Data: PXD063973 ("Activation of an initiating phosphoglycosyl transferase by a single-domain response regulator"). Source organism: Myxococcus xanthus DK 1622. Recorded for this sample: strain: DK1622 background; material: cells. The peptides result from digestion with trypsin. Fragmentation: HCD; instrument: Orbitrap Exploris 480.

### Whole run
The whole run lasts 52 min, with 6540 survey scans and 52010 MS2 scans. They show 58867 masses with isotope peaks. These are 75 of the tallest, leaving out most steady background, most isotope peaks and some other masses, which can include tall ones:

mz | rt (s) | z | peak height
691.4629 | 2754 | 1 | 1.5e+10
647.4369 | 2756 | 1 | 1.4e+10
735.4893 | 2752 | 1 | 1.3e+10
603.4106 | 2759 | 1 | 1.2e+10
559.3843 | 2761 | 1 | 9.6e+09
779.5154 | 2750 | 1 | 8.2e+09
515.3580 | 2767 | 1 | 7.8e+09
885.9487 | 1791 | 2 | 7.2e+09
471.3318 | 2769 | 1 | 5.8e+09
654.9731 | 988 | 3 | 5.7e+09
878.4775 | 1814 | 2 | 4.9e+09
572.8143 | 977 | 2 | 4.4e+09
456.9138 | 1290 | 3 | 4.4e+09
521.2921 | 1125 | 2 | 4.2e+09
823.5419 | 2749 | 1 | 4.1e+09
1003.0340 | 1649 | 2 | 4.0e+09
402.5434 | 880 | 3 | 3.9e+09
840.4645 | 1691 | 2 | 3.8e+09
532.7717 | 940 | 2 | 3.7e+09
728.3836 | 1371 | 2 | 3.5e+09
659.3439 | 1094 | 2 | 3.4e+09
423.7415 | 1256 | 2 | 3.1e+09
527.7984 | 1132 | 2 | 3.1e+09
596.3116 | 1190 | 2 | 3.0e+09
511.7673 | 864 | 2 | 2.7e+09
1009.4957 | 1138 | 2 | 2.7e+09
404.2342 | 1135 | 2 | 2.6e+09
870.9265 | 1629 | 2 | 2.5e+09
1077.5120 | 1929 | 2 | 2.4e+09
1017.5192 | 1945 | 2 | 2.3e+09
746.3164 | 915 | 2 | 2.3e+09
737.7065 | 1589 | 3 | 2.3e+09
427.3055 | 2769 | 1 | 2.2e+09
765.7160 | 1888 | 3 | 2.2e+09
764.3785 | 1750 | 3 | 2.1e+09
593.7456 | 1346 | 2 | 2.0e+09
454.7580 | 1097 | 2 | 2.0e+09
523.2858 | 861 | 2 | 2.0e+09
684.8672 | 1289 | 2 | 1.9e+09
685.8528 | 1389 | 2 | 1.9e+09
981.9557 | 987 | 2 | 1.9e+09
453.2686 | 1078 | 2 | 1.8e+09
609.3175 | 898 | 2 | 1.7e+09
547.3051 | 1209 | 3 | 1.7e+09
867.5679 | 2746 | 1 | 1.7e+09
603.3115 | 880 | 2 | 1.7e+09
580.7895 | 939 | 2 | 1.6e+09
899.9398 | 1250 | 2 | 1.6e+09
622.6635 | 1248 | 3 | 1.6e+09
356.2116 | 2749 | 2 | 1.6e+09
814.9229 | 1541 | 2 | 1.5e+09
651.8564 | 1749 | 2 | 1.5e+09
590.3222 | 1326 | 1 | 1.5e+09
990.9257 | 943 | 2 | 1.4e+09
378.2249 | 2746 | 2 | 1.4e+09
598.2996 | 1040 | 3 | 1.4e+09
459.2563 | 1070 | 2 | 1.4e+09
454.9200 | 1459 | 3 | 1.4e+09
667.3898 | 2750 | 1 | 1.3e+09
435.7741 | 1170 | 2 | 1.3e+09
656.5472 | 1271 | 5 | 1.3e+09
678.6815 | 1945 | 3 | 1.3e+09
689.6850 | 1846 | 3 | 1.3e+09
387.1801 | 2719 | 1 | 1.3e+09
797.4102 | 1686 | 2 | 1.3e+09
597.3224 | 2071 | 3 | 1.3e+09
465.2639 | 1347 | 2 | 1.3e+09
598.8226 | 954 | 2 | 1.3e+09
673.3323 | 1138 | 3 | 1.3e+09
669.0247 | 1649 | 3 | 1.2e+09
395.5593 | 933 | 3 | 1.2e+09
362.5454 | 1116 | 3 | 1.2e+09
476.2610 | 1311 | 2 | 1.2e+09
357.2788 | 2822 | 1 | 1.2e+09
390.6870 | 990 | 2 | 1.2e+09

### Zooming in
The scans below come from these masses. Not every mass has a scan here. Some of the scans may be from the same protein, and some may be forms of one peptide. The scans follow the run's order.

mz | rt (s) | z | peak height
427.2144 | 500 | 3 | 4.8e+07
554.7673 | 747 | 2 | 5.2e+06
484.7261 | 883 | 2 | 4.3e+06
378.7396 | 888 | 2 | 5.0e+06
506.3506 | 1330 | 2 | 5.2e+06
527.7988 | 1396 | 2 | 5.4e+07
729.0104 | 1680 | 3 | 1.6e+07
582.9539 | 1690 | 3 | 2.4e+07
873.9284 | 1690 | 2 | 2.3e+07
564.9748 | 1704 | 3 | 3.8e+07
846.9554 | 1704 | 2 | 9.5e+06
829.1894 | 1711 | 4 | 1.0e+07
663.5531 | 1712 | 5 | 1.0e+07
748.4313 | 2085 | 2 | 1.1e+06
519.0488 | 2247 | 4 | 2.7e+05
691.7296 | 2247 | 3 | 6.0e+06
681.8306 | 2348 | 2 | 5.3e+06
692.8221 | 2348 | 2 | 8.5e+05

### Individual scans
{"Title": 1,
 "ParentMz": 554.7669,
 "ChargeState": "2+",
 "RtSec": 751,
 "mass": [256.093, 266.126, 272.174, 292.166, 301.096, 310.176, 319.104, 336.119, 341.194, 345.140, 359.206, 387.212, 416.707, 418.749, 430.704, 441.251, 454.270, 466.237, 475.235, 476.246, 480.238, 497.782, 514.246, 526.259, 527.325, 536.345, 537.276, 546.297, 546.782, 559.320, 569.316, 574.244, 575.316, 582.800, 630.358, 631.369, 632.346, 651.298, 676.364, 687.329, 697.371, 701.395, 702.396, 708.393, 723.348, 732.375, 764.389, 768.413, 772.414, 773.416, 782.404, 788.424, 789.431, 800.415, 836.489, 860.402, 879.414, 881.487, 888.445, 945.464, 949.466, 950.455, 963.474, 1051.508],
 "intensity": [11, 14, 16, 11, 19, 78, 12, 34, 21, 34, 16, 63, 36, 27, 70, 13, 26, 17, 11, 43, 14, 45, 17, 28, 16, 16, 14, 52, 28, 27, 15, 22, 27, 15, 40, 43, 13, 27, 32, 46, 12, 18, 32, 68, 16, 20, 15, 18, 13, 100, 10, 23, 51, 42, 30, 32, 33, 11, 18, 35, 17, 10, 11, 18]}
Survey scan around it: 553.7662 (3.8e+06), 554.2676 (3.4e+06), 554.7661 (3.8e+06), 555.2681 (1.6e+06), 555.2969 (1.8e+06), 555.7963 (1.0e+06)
Candidate peptides:
- YGDPTVATER | very high
Matched peaks:
b3	336.119
y7^2	387.212
y4	476.246
y5	575.316
y6	676.364
y7	773.416
y8	888.445
y9	945.464
Probable co-eluting peptide: GTC[+57.0215]SAASLSPR/2 at m/z 553.77, with y2 272.174, y3 359.206, y5 559.320, y6 630.358, y7 701.395, y8 788.424

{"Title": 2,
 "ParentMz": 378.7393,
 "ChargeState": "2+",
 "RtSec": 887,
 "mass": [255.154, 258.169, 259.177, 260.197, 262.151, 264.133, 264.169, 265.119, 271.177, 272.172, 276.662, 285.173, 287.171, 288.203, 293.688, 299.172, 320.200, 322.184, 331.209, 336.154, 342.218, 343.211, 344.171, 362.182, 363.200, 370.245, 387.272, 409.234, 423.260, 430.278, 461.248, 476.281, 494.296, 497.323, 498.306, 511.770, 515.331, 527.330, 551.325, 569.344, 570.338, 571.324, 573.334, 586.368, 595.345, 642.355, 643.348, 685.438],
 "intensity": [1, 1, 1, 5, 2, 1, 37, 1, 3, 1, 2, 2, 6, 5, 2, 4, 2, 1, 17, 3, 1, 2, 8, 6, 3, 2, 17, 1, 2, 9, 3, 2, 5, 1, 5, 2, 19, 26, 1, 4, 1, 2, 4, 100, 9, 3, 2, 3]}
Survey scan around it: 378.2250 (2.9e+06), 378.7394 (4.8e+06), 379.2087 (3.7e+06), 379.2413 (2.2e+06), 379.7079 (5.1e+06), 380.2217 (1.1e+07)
Candidate peptides:
- AVAQVLR | high
Matched peaks:
y4^2	258.169
y2-17	271.177
y5-17^2	285.173
y2	288.203
y5^2	293.688
internal-VAQ	299.172
y3-17	370.245
y3	387.272
y4-18	497.323
y4-17	498.306
y4	515.331
y5-17	569.344
y5	586.368
y6	685.438

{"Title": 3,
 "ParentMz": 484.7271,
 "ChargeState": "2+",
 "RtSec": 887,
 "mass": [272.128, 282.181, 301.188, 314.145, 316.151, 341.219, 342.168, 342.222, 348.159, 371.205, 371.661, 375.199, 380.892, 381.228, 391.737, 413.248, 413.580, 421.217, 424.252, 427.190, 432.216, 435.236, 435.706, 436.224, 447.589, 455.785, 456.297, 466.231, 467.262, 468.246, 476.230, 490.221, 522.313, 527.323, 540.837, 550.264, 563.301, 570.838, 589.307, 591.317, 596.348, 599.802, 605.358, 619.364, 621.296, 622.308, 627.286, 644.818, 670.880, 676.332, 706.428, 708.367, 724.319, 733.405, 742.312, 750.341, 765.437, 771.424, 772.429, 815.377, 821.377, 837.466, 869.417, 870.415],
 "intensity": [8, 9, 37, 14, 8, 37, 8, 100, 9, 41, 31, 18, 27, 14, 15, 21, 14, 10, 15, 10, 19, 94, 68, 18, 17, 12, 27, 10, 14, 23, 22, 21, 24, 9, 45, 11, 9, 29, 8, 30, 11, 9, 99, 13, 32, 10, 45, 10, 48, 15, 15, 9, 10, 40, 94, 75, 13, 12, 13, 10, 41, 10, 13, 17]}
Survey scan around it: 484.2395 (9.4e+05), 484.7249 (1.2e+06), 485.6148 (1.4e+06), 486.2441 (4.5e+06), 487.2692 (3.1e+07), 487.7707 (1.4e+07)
Candidate peptides:
- FAEADPYR | very high
Matched peaks:
b3	348.159
y3	435.236
y4	550.264
y5	621.296
y6	750.341
y7	821.377

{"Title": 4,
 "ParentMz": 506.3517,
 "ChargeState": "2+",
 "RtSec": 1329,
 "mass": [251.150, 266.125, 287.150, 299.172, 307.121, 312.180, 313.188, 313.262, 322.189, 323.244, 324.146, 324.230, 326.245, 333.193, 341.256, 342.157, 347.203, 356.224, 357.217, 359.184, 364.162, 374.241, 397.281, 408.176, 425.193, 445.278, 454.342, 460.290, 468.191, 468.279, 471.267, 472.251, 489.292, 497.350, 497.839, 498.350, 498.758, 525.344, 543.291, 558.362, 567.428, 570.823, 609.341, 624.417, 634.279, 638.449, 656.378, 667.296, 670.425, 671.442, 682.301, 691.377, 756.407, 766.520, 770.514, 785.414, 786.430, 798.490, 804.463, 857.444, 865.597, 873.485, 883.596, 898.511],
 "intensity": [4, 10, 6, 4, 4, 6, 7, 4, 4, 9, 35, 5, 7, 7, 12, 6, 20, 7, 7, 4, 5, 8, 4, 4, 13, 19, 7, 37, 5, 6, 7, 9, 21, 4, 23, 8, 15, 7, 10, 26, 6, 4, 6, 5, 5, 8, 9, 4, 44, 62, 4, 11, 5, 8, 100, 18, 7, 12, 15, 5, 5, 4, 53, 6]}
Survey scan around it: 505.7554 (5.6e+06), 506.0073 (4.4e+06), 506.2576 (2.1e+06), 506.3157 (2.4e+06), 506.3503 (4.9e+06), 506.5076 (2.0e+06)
Candidate peptides:
- KLVLLAQVK | very high
Matched peaks:
internal-AQV	299.172
internal-LAQ	313.188
a3	313.262
b3-18	323.244
b3-17	324.230
internal-LVL	326.245
b3	341.256
y3-17	357.217
y3	374.241
internal-VLLA	397.281
y4	445.278
b4	454.342
precursor-18^2	497.350
precursor-17^2	497.839
y5	558.362
b5	567.428
y6	671.442
b7	766.520
y7	770.514
b8	865.597
y8	883.596
Probable co-eluting peptide: WHTPEETGFHQPILTAR/4 at m/z 505.76, with b2 324.146, y3 347.203, b3 425.193, y4 460.290, y6 670.425, y7 798.490

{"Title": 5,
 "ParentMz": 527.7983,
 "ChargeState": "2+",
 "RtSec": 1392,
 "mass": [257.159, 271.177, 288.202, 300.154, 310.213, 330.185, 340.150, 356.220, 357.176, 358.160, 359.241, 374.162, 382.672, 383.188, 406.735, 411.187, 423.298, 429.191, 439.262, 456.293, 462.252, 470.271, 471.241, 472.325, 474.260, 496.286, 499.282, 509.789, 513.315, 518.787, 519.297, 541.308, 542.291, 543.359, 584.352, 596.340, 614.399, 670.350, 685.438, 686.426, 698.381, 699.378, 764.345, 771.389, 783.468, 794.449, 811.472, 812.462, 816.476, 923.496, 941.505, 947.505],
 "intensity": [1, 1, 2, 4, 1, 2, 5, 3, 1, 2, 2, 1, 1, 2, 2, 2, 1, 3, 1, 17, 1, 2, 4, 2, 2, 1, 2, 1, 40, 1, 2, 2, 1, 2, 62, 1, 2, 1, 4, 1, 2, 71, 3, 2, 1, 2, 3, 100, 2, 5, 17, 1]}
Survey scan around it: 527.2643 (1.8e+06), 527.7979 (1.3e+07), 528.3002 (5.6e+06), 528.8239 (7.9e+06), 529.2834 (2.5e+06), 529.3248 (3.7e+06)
Candidate peptides:
- LELDAGPALR | very high
Matched peaks:
y5^2	257.159
y2-17	271.177
y2	288.202
internal-LDA	300.154
internal-ELD-18	340.150
b3	356.220
internal-LDAG	357.176
internal-ELD	358.160
y3	359.241
y8^2	406.735
y4-17	439.262
y4	456.293
y9-18^2	462.252
b4	471.241
y5-17	496.286
y5	513.315
y6	584.352
y7	699.378
y8-18	794.449
y8	812.462
y9-18	923.496
y9	941.505

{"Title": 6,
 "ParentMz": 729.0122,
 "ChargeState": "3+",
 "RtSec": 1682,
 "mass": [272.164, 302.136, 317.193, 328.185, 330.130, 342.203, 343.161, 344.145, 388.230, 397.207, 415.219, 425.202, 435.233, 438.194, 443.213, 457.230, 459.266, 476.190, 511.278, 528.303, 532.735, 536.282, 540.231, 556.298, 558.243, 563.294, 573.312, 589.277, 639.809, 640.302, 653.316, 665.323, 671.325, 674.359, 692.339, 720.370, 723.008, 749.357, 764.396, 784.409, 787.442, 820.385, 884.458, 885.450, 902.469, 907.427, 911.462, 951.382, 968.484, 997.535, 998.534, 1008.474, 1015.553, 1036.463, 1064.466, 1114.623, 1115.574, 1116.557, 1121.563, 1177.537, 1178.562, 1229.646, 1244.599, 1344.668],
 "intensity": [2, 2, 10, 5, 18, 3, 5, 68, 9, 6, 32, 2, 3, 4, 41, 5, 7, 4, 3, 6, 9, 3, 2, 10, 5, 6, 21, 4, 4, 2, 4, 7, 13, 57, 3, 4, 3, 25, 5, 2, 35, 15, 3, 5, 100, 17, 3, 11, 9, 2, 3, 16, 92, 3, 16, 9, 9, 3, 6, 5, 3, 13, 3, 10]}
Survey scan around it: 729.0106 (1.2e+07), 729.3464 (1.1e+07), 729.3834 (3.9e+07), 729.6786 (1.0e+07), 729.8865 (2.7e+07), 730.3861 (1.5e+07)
Candidate peptides:
- GFRPSC[+57.0215]DMLLTSAGESFGPR | high
Matched peaks:
b8^2	476.190
b9^2	532.735
y5	563.294
b10^2	589.277
b11^2	639.809
y6	692.339
precursor-18^3	723.008
y7	749.357
y8	820.385
y9	907.427
b8	951.382
y10	1008.474
b9	1064.466
y11	1121.563
b10	1177.537
Probable co-eluting peptide: IDDVLDLTNAAAAR/2 at m/z 729.38, with y3 317.193, b3 344.145, y4 388.230, b4 443.213, y5 459.266, b5 556.298, y6 573.312, b6 671.325, y7 674.359, b7 784.409, y8 787.442, y9 902.469, y10 1015.553, y11 1114.623, y12 1229.646, y13 1344.668

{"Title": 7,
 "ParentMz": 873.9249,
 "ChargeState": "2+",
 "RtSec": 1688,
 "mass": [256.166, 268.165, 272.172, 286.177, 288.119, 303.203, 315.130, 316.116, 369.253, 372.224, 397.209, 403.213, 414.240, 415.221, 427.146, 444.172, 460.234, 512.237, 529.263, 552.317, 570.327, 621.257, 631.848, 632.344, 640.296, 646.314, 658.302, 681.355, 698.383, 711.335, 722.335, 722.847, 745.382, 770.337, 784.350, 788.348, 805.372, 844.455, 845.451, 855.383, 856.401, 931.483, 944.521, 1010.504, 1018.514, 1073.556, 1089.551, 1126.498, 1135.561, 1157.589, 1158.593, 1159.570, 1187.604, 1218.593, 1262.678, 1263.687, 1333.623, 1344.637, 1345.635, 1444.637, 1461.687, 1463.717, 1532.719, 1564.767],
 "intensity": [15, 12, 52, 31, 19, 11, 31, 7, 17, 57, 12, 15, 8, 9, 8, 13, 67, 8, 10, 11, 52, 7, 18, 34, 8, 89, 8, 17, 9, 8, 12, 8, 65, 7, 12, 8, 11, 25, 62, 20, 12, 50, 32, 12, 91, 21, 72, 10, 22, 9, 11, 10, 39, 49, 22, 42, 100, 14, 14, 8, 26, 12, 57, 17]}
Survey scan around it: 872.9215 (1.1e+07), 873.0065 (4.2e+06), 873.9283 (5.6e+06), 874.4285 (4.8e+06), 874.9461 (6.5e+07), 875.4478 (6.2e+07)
Candidate peptides:
- TIAQDEASSVVWGMPR | very high
Matched peaks:
b3-18	268.165
y2	272.172
b3	286.177
internal-EAS	288.119
internal-AQD	315.130
internal-DEA	316.116
b4-17	397.209
y3	403.213
internal-AQDE	444.172
y4	460.234
b5-17	512.237
b5	529.263
b6-18	640.296
y5	646.314
b6	658.302
b7-18	711.335
y13-18^2	722.335
y6	745.382
y7	844.455
y8	931.483
y9	1018.514
y10	1089.551
y11	1218.593
y12	1333.623
b13	1344.637
b13 13C	1345.635
y13	1461.687
y14	1532.719

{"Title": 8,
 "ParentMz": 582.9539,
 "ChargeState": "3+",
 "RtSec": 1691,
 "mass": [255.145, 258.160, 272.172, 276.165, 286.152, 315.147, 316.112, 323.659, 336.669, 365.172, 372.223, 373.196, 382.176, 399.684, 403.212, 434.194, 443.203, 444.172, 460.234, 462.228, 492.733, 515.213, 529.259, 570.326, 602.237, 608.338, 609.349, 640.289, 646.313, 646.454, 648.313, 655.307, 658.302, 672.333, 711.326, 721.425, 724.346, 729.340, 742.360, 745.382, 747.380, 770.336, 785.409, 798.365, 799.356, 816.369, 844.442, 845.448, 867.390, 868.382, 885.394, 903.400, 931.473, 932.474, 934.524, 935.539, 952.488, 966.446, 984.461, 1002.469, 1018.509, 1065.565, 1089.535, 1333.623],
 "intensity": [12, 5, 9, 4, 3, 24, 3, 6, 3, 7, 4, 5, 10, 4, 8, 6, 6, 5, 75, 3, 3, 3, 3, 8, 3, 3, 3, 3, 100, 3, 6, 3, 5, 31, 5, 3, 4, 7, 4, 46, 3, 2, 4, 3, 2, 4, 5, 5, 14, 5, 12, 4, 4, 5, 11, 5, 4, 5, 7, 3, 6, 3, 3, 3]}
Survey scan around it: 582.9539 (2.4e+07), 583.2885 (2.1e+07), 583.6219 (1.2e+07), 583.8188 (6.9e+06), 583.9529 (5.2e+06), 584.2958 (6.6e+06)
Same neutral mass as scan 7, at another charge and at about the same time. Recurring here: scan 7's y4, y5, y6, y7, y8, y9, y10 and y12.
Candidate peptides:
- TIAQDEASSVVWGMPR | very high
Matched peaks:
y2-17	255.145
internal-VW-28	258.160
y2	272.172
internal-VW	286.152
y5-17^2	315.147
internal-DEA	316.112
y5^2	323.659
y6^2	373.196
y3	403.212
y4-17	443.203
internal-AQDE	444.172
y4	460.234
b5	529.259
b6-18	640.289
y5	646.313
b6	658.302
b7-18	711.326
b7	729.340
y6	745.382
b8-18	798.365
b8-17	799.356
b8	816.369
y7	844.442
b9-18	885.394
b9	903.400
y8	931.473
b10-18	984.461
b10	1002.469
y9	1018.509
y10	1089.535
y12	1333.623

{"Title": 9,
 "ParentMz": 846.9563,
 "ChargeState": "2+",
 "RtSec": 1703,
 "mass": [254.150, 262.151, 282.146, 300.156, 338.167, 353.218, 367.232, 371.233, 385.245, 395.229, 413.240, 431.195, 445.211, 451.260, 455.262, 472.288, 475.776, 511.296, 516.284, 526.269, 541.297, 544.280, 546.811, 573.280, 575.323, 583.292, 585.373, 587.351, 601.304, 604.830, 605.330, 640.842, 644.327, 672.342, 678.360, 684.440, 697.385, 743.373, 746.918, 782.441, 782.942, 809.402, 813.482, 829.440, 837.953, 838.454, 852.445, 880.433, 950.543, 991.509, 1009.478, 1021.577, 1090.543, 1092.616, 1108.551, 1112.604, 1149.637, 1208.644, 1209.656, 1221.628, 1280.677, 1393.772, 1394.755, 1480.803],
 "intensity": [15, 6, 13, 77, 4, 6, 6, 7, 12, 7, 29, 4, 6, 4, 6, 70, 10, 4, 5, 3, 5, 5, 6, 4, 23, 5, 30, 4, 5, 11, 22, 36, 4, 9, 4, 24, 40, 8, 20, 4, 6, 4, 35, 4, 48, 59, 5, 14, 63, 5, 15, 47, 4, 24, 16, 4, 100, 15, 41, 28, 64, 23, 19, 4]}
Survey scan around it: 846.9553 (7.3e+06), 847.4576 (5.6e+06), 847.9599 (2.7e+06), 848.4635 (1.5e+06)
Candidate peptides:
- EAVLMGAAHEVLPLSR | very high
Matched peaks:
y2	262.151
b3-18	282.146
b3	300.156
a4	385.245
b4-18	395.229
b4	413.240
y4-17	455.262
y4	472.288
y8^2	475.776
y9^2	511.296
a5	516.284
b5-18	526.269
b5	544.280
y10^2	546.811
y11^2	575.323
b6-18	583.292
y5	585.373
b6	601.304
y12^2	640.842
b7	672.342
y6	684.440
y13^2	697.385
b8	743.373
y14^2	746.918
y15^2	782.441
y15^2 13C	782.942
y7	813.482
precursor-18^2	837.953
precursor-17^2	838.454
a9	852.445
b9	880.433
y8	950.543
b10	1009.478
y9	1021.577
b11-18	1090.543
y10	1092.616
b11	1108.551
y11	1149.637
b12	1221.628
y12	1280.677
y13	1393.772

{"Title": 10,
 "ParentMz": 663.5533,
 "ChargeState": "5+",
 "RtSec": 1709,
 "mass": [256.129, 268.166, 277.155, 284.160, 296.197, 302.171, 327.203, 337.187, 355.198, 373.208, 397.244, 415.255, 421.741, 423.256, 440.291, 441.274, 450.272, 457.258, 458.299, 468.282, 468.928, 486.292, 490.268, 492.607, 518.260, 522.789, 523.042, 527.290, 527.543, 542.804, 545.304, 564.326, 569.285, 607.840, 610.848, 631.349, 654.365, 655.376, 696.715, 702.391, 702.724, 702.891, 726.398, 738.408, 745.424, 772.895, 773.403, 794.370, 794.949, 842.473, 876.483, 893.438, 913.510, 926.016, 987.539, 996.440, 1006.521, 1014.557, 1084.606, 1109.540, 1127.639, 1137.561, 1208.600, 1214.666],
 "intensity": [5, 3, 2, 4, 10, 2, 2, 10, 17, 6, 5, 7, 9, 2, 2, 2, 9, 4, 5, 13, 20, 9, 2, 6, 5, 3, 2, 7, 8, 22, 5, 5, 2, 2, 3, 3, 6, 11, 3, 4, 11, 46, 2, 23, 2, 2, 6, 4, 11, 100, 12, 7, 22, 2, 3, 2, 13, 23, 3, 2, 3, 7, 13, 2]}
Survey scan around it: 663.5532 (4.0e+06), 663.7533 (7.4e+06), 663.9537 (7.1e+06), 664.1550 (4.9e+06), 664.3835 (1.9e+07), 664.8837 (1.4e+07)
Candidate peptides:
- VLEAEHDVLMAPGTVYIAPSGSHLLVRPEGR | high
Matched peaks:
internal-PGT	256.129
internal-PGTV	355.198
y13^3	468.928
y14^3	492.607
internal-PGTVY	518.260
b10^2	569.285
y11^2	610.848
internal-PGTVYI	631.349
y12^2	654.365
y20^3	702.724
y13^2	702.891
y21^3	726.398
y14^2	738.408
b15-18^2	772.895
b7	794.370
y15^2	794.949
y16^2	876.483
b8	893.438
y17^2	926.016
b9	1006.521
b10	1137.561
b11	1208.600
Probable co-eluting peptide: LSLTAPSLAAVER/2 at m/z 664.38, with b4 415.255, b5 486.292, y5 545.304, y7 745.424, y8 842.473, y9 913.510, y10 1014.557, y11 1127.639

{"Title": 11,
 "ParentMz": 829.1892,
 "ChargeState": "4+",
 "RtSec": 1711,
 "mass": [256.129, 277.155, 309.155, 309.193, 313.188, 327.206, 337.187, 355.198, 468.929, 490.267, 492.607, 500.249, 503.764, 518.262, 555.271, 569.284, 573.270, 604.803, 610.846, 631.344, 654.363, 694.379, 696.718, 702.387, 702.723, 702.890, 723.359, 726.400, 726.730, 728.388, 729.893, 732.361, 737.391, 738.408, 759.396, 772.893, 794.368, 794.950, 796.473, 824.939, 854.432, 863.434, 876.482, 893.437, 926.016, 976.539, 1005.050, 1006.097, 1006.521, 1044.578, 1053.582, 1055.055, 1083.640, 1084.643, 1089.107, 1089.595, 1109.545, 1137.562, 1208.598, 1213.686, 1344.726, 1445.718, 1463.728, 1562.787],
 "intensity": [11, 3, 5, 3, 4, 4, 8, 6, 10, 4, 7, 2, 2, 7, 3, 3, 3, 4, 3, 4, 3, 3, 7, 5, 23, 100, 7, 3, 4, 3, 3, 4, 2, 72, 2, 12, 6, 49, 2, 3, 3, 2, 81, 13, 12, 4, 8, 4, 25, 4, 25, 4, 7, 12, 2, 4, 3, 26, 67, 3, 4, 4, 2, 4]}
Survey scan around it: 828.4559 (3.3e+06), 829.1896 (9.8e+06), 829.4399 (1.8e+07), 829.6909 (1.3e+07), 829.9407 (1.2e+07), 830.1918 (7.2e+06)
The same neutral mass as scan 10, at another charge and at about the same time. The peaks in common include scan 10's y13^3, y14^2, y14^3, y15^2, y16^2, y17^2, y20^3 and y21^3.
Candidate peptides:
- VLEAEHDVLMAPGTVYIAPSGSHLLVRPEGR | high
Matched peaks:
internal-PGT	256.129
internal-YI	277.155
internal-PGTV	355.198
y13^3	468.929
y14^3	492.607
b9^2	503.764
internal-PGTVY	518.262
b10^2	569.284
b11^2	604.803
y11^2	610.846
internal-PGTVYI	631.344
y12^2	654.363
y13-17^2	694.379
y20^3	702.723
y13^2	702.890
b14-18^2	723.359
y21^3	726.400
y21^3 13C	726.730
y14-17^2	729.893
b14^2	732.361
y14^2	738.408
b15-18^2	772.893
b7	794.368
y15^2	794.950
precursor-17^4	824.939
b16-18^2	854.432
b16^2	863.434
y16^2	876.482
b8	893.437
y17^2	926.016
y18^2	976.539
y19^2	1005.050
b9	1006.521
y20-18^2	1044.578
y20^2	1053.582
b10	1137.562
b11	1208.598
b14-18	1445.718
b14	1463.728
b15	1562.787

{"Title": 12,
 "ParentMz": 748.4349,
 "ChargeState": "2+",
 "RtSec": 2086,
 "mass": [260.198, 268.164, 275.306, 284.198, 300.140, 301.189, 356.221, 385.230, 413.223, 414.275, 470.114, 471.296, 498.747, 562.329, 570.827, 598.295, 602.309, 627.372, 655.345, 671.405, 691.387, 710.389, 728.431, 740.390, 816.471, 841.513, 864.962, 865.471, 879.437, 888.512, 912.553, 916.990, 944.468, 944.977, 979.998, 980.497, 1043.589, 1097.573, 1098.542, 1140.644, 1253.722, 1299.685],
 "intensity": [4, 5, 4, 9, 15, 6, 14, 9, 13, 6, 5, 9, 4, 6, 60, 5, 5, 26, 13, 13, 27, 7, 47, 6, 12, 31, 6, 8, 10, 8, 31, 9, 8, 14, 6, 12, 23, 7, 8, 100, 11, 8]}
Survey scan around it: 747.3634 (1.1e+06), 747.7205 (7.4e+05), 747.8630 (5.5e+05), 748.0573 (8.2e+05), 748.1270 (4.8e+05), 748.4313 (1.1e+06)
Candidate peptides:
- IELPMALGTVGGPIK | very high
Matched peaks:
y2	260.198
internal-GPI	268.164
internal-PMA	300.140
b3	356.221
internal-LPMA	413.223
y4	414.275
y5	471.296
y12^2	570.827
y13^2	627.372
b6	655.345
y7	671.405
y8	728.431
y9	841.513
y10	912.553
y11	1043.589
y12	1140.644
y13	1253.722

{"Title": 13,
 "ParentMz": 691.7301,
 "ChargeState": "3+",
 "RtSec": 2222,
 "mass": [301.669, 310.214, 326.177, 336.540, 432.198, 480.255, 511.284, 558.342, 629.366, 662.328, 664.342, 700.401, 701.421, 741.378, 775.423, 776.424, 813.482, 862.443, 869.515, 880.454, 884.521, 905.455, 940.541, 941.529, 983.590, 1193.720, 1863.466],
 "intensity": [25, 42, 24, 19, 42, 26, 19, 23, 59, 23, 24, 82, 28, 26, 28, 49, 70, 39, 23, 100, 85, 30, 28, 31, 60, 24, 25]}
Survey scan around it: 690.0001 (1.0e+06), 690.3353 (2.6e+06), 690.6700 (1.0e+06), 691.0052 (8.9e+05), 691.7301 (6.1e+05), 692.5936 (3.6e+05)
Candidate peptides:
- EAKPPPPYPLVAIAASLGGPK | high
Matched peaks:
b6-18^2	301.669
internal-PLV	310.214
b9-18^2	480.255
y7	629.366
y8	700.401
y9	813.482
b8-18	862.443
b8	880.454
y10	884.521
y11	983.590
y13	1193.720

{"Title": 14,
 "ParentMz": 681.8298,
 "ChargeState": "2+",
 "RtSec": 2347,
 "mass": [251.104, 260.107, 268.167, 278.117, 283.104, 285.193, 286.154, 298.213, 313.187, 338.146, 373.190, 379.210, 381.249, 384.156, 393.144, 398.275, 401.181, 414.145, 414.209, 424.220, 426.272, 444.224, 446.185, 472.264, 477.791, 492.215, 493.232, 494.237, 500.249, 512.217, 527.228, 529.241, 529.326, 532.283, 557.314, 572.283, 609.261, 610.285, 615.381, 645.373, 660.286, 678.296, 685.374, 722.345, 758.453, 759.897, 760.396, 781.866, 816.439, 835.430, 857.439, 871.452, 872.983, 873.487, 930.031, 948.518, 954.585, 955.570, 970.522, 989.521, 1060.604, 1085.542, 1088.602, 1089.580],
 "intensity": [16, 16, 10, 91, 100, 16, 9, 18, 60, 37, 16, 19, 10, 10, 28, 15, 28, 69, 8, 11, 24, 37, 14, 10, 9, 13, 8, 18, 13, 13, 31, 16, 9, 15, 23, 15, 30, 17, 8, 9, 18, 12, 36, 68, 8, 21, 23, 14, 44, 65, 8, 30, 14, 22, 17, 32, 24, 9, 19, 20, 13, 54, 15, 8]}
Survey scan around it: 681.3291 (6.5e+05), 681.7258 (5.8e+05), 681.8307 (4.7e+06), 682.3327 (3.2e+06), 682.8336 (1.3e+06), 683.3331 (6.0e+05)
Candidate peptides:
- IGAALMQWVDVC[+57.0215] | very high
Matched peaks:
y2-18	260.107
y2	278.117
a4	285.193
b4	313.187
internal-LMQ	373.190
y3	393.144
a5	398.275
internal-WVD	401.181
b5	426.272
internal-MQW	446.185
y4	492.215
internal-WVDV	500.249
internal-QWVD	529.241
b6	557.314
y5-18	660.286
y5	678.296
b7	685.374
b8	871.452
b9	970.522
b10	1085.542

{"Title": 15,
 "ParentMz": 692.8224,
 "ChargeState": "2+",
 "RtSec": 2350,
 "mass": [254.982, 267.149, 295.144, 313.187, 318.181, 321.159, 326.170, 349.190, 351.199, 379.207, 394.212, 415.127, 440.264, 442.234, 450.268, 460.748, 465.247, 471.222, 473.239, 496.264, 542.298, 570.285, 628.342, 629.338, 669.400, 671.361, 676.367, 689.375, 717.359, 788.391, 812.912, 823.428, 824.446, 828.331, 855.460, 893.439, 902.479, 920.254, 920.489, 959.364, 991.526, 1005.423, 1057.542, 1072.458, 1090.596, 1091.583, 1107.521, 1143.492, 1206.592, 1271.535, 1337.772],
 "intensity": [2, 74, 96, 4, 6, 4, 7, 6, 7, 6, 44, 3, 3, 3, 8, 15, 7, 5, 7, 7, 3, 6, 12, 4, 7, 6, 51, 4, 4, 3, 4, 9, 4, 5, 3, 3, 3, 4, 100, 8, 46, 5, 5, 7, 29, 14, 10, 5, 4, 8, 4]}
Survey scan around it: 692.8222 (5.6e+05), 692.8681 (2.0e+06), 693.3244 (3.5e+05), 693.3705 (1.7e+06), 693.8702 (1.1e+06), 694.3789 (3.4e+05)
Candidate peptides:
- IGAALMQWVDVC[+57.0215] with a sodium ion in place of a proton (+21.982 Da); the site is not settled | low
Matched peaks:
b4	313.187
y3	415.127
y6	828.331
y7	959.364
y8	1072.458
b10	1107.521
y9	1143.492
b11	1206.592
y11	1271.535

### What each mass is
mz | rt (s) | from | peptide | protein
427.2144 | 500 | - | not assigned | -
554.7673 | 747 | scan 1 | YGDPTVATER | 3-hydroxy-3-methylglutaryl coenzyme A reductase (Q1D2E8)
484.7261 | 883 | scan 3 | FAEADPYR | 3-hydroxy-3-methylglutaryl coenzyme A reductase (Q1D2E8)
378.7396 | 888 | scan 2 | AVAQVLR | frzG
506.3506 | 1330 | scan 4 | KLVLLAQVK | frzG
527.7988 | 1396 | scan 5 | LELDAGPALR | frzG
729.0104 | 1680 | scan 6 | GFRPSC[+57.0215]DMLLTSAGESFGPR | frzG
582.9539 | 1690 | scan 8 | TIAQDEASSVVWGMPR | frzG
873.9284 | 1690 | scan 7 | TIAQDEASSVVWGMPR | frzG
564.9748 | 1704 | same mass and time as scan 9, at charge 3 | EAVLMGAAHEVLPLSR | frzG
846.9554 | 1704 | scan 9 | EAVLMGAAHEVLPLSR | frzG
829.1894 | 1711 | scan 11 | VLEAEHDVLMAPGTVYIAPSGSHLLVRPEGR | frzG
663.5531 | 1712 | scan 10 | VLEAEHDVLMAPGTVYIAPSGSHLLVRPEGR | frzG
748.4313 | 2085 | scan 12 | IELPMALGTVGGPIK | 3-hydroxy-3-methylglutaryl coenzyme A reductase (Q1D2E8)
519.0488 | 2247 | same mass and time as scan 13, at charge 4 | EAKPPPPYPLVAIAASLGGPK | frzG
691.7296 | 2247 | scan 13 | EAKPPPPYPLVAIAASLGGPK | frzG
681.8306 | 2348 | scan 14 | IGAALMQWVDVC[+57.0215] | frzG
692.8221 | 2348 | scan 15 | IGAALMQWVDVC[+57.0215] plus a sodium ion in place of a proton (+21.982 Da), site not determined (only a guess) | frzG, if the peptide is right

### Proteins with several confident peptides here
- Scans 1, 3 and 12: 3 peptides of 3-hydroxy-3-methylglutaryl coenzyme A reductase (MXAN_5020, Q1D2E8). These scans cover residues 123-132, 259-266 and 323-337 of its 442 residues.
- Scans 2, 4, 5, 6, 7, 8, 9, 10, 11, 13 and 14: 9 peptides of Protein-glutamate methylesterase FrzG (frzG, P31758). These scans cover residues 117-125, 141-168, 204-264 and 291-334 of its 334 residues. Scan 15 may belong here too.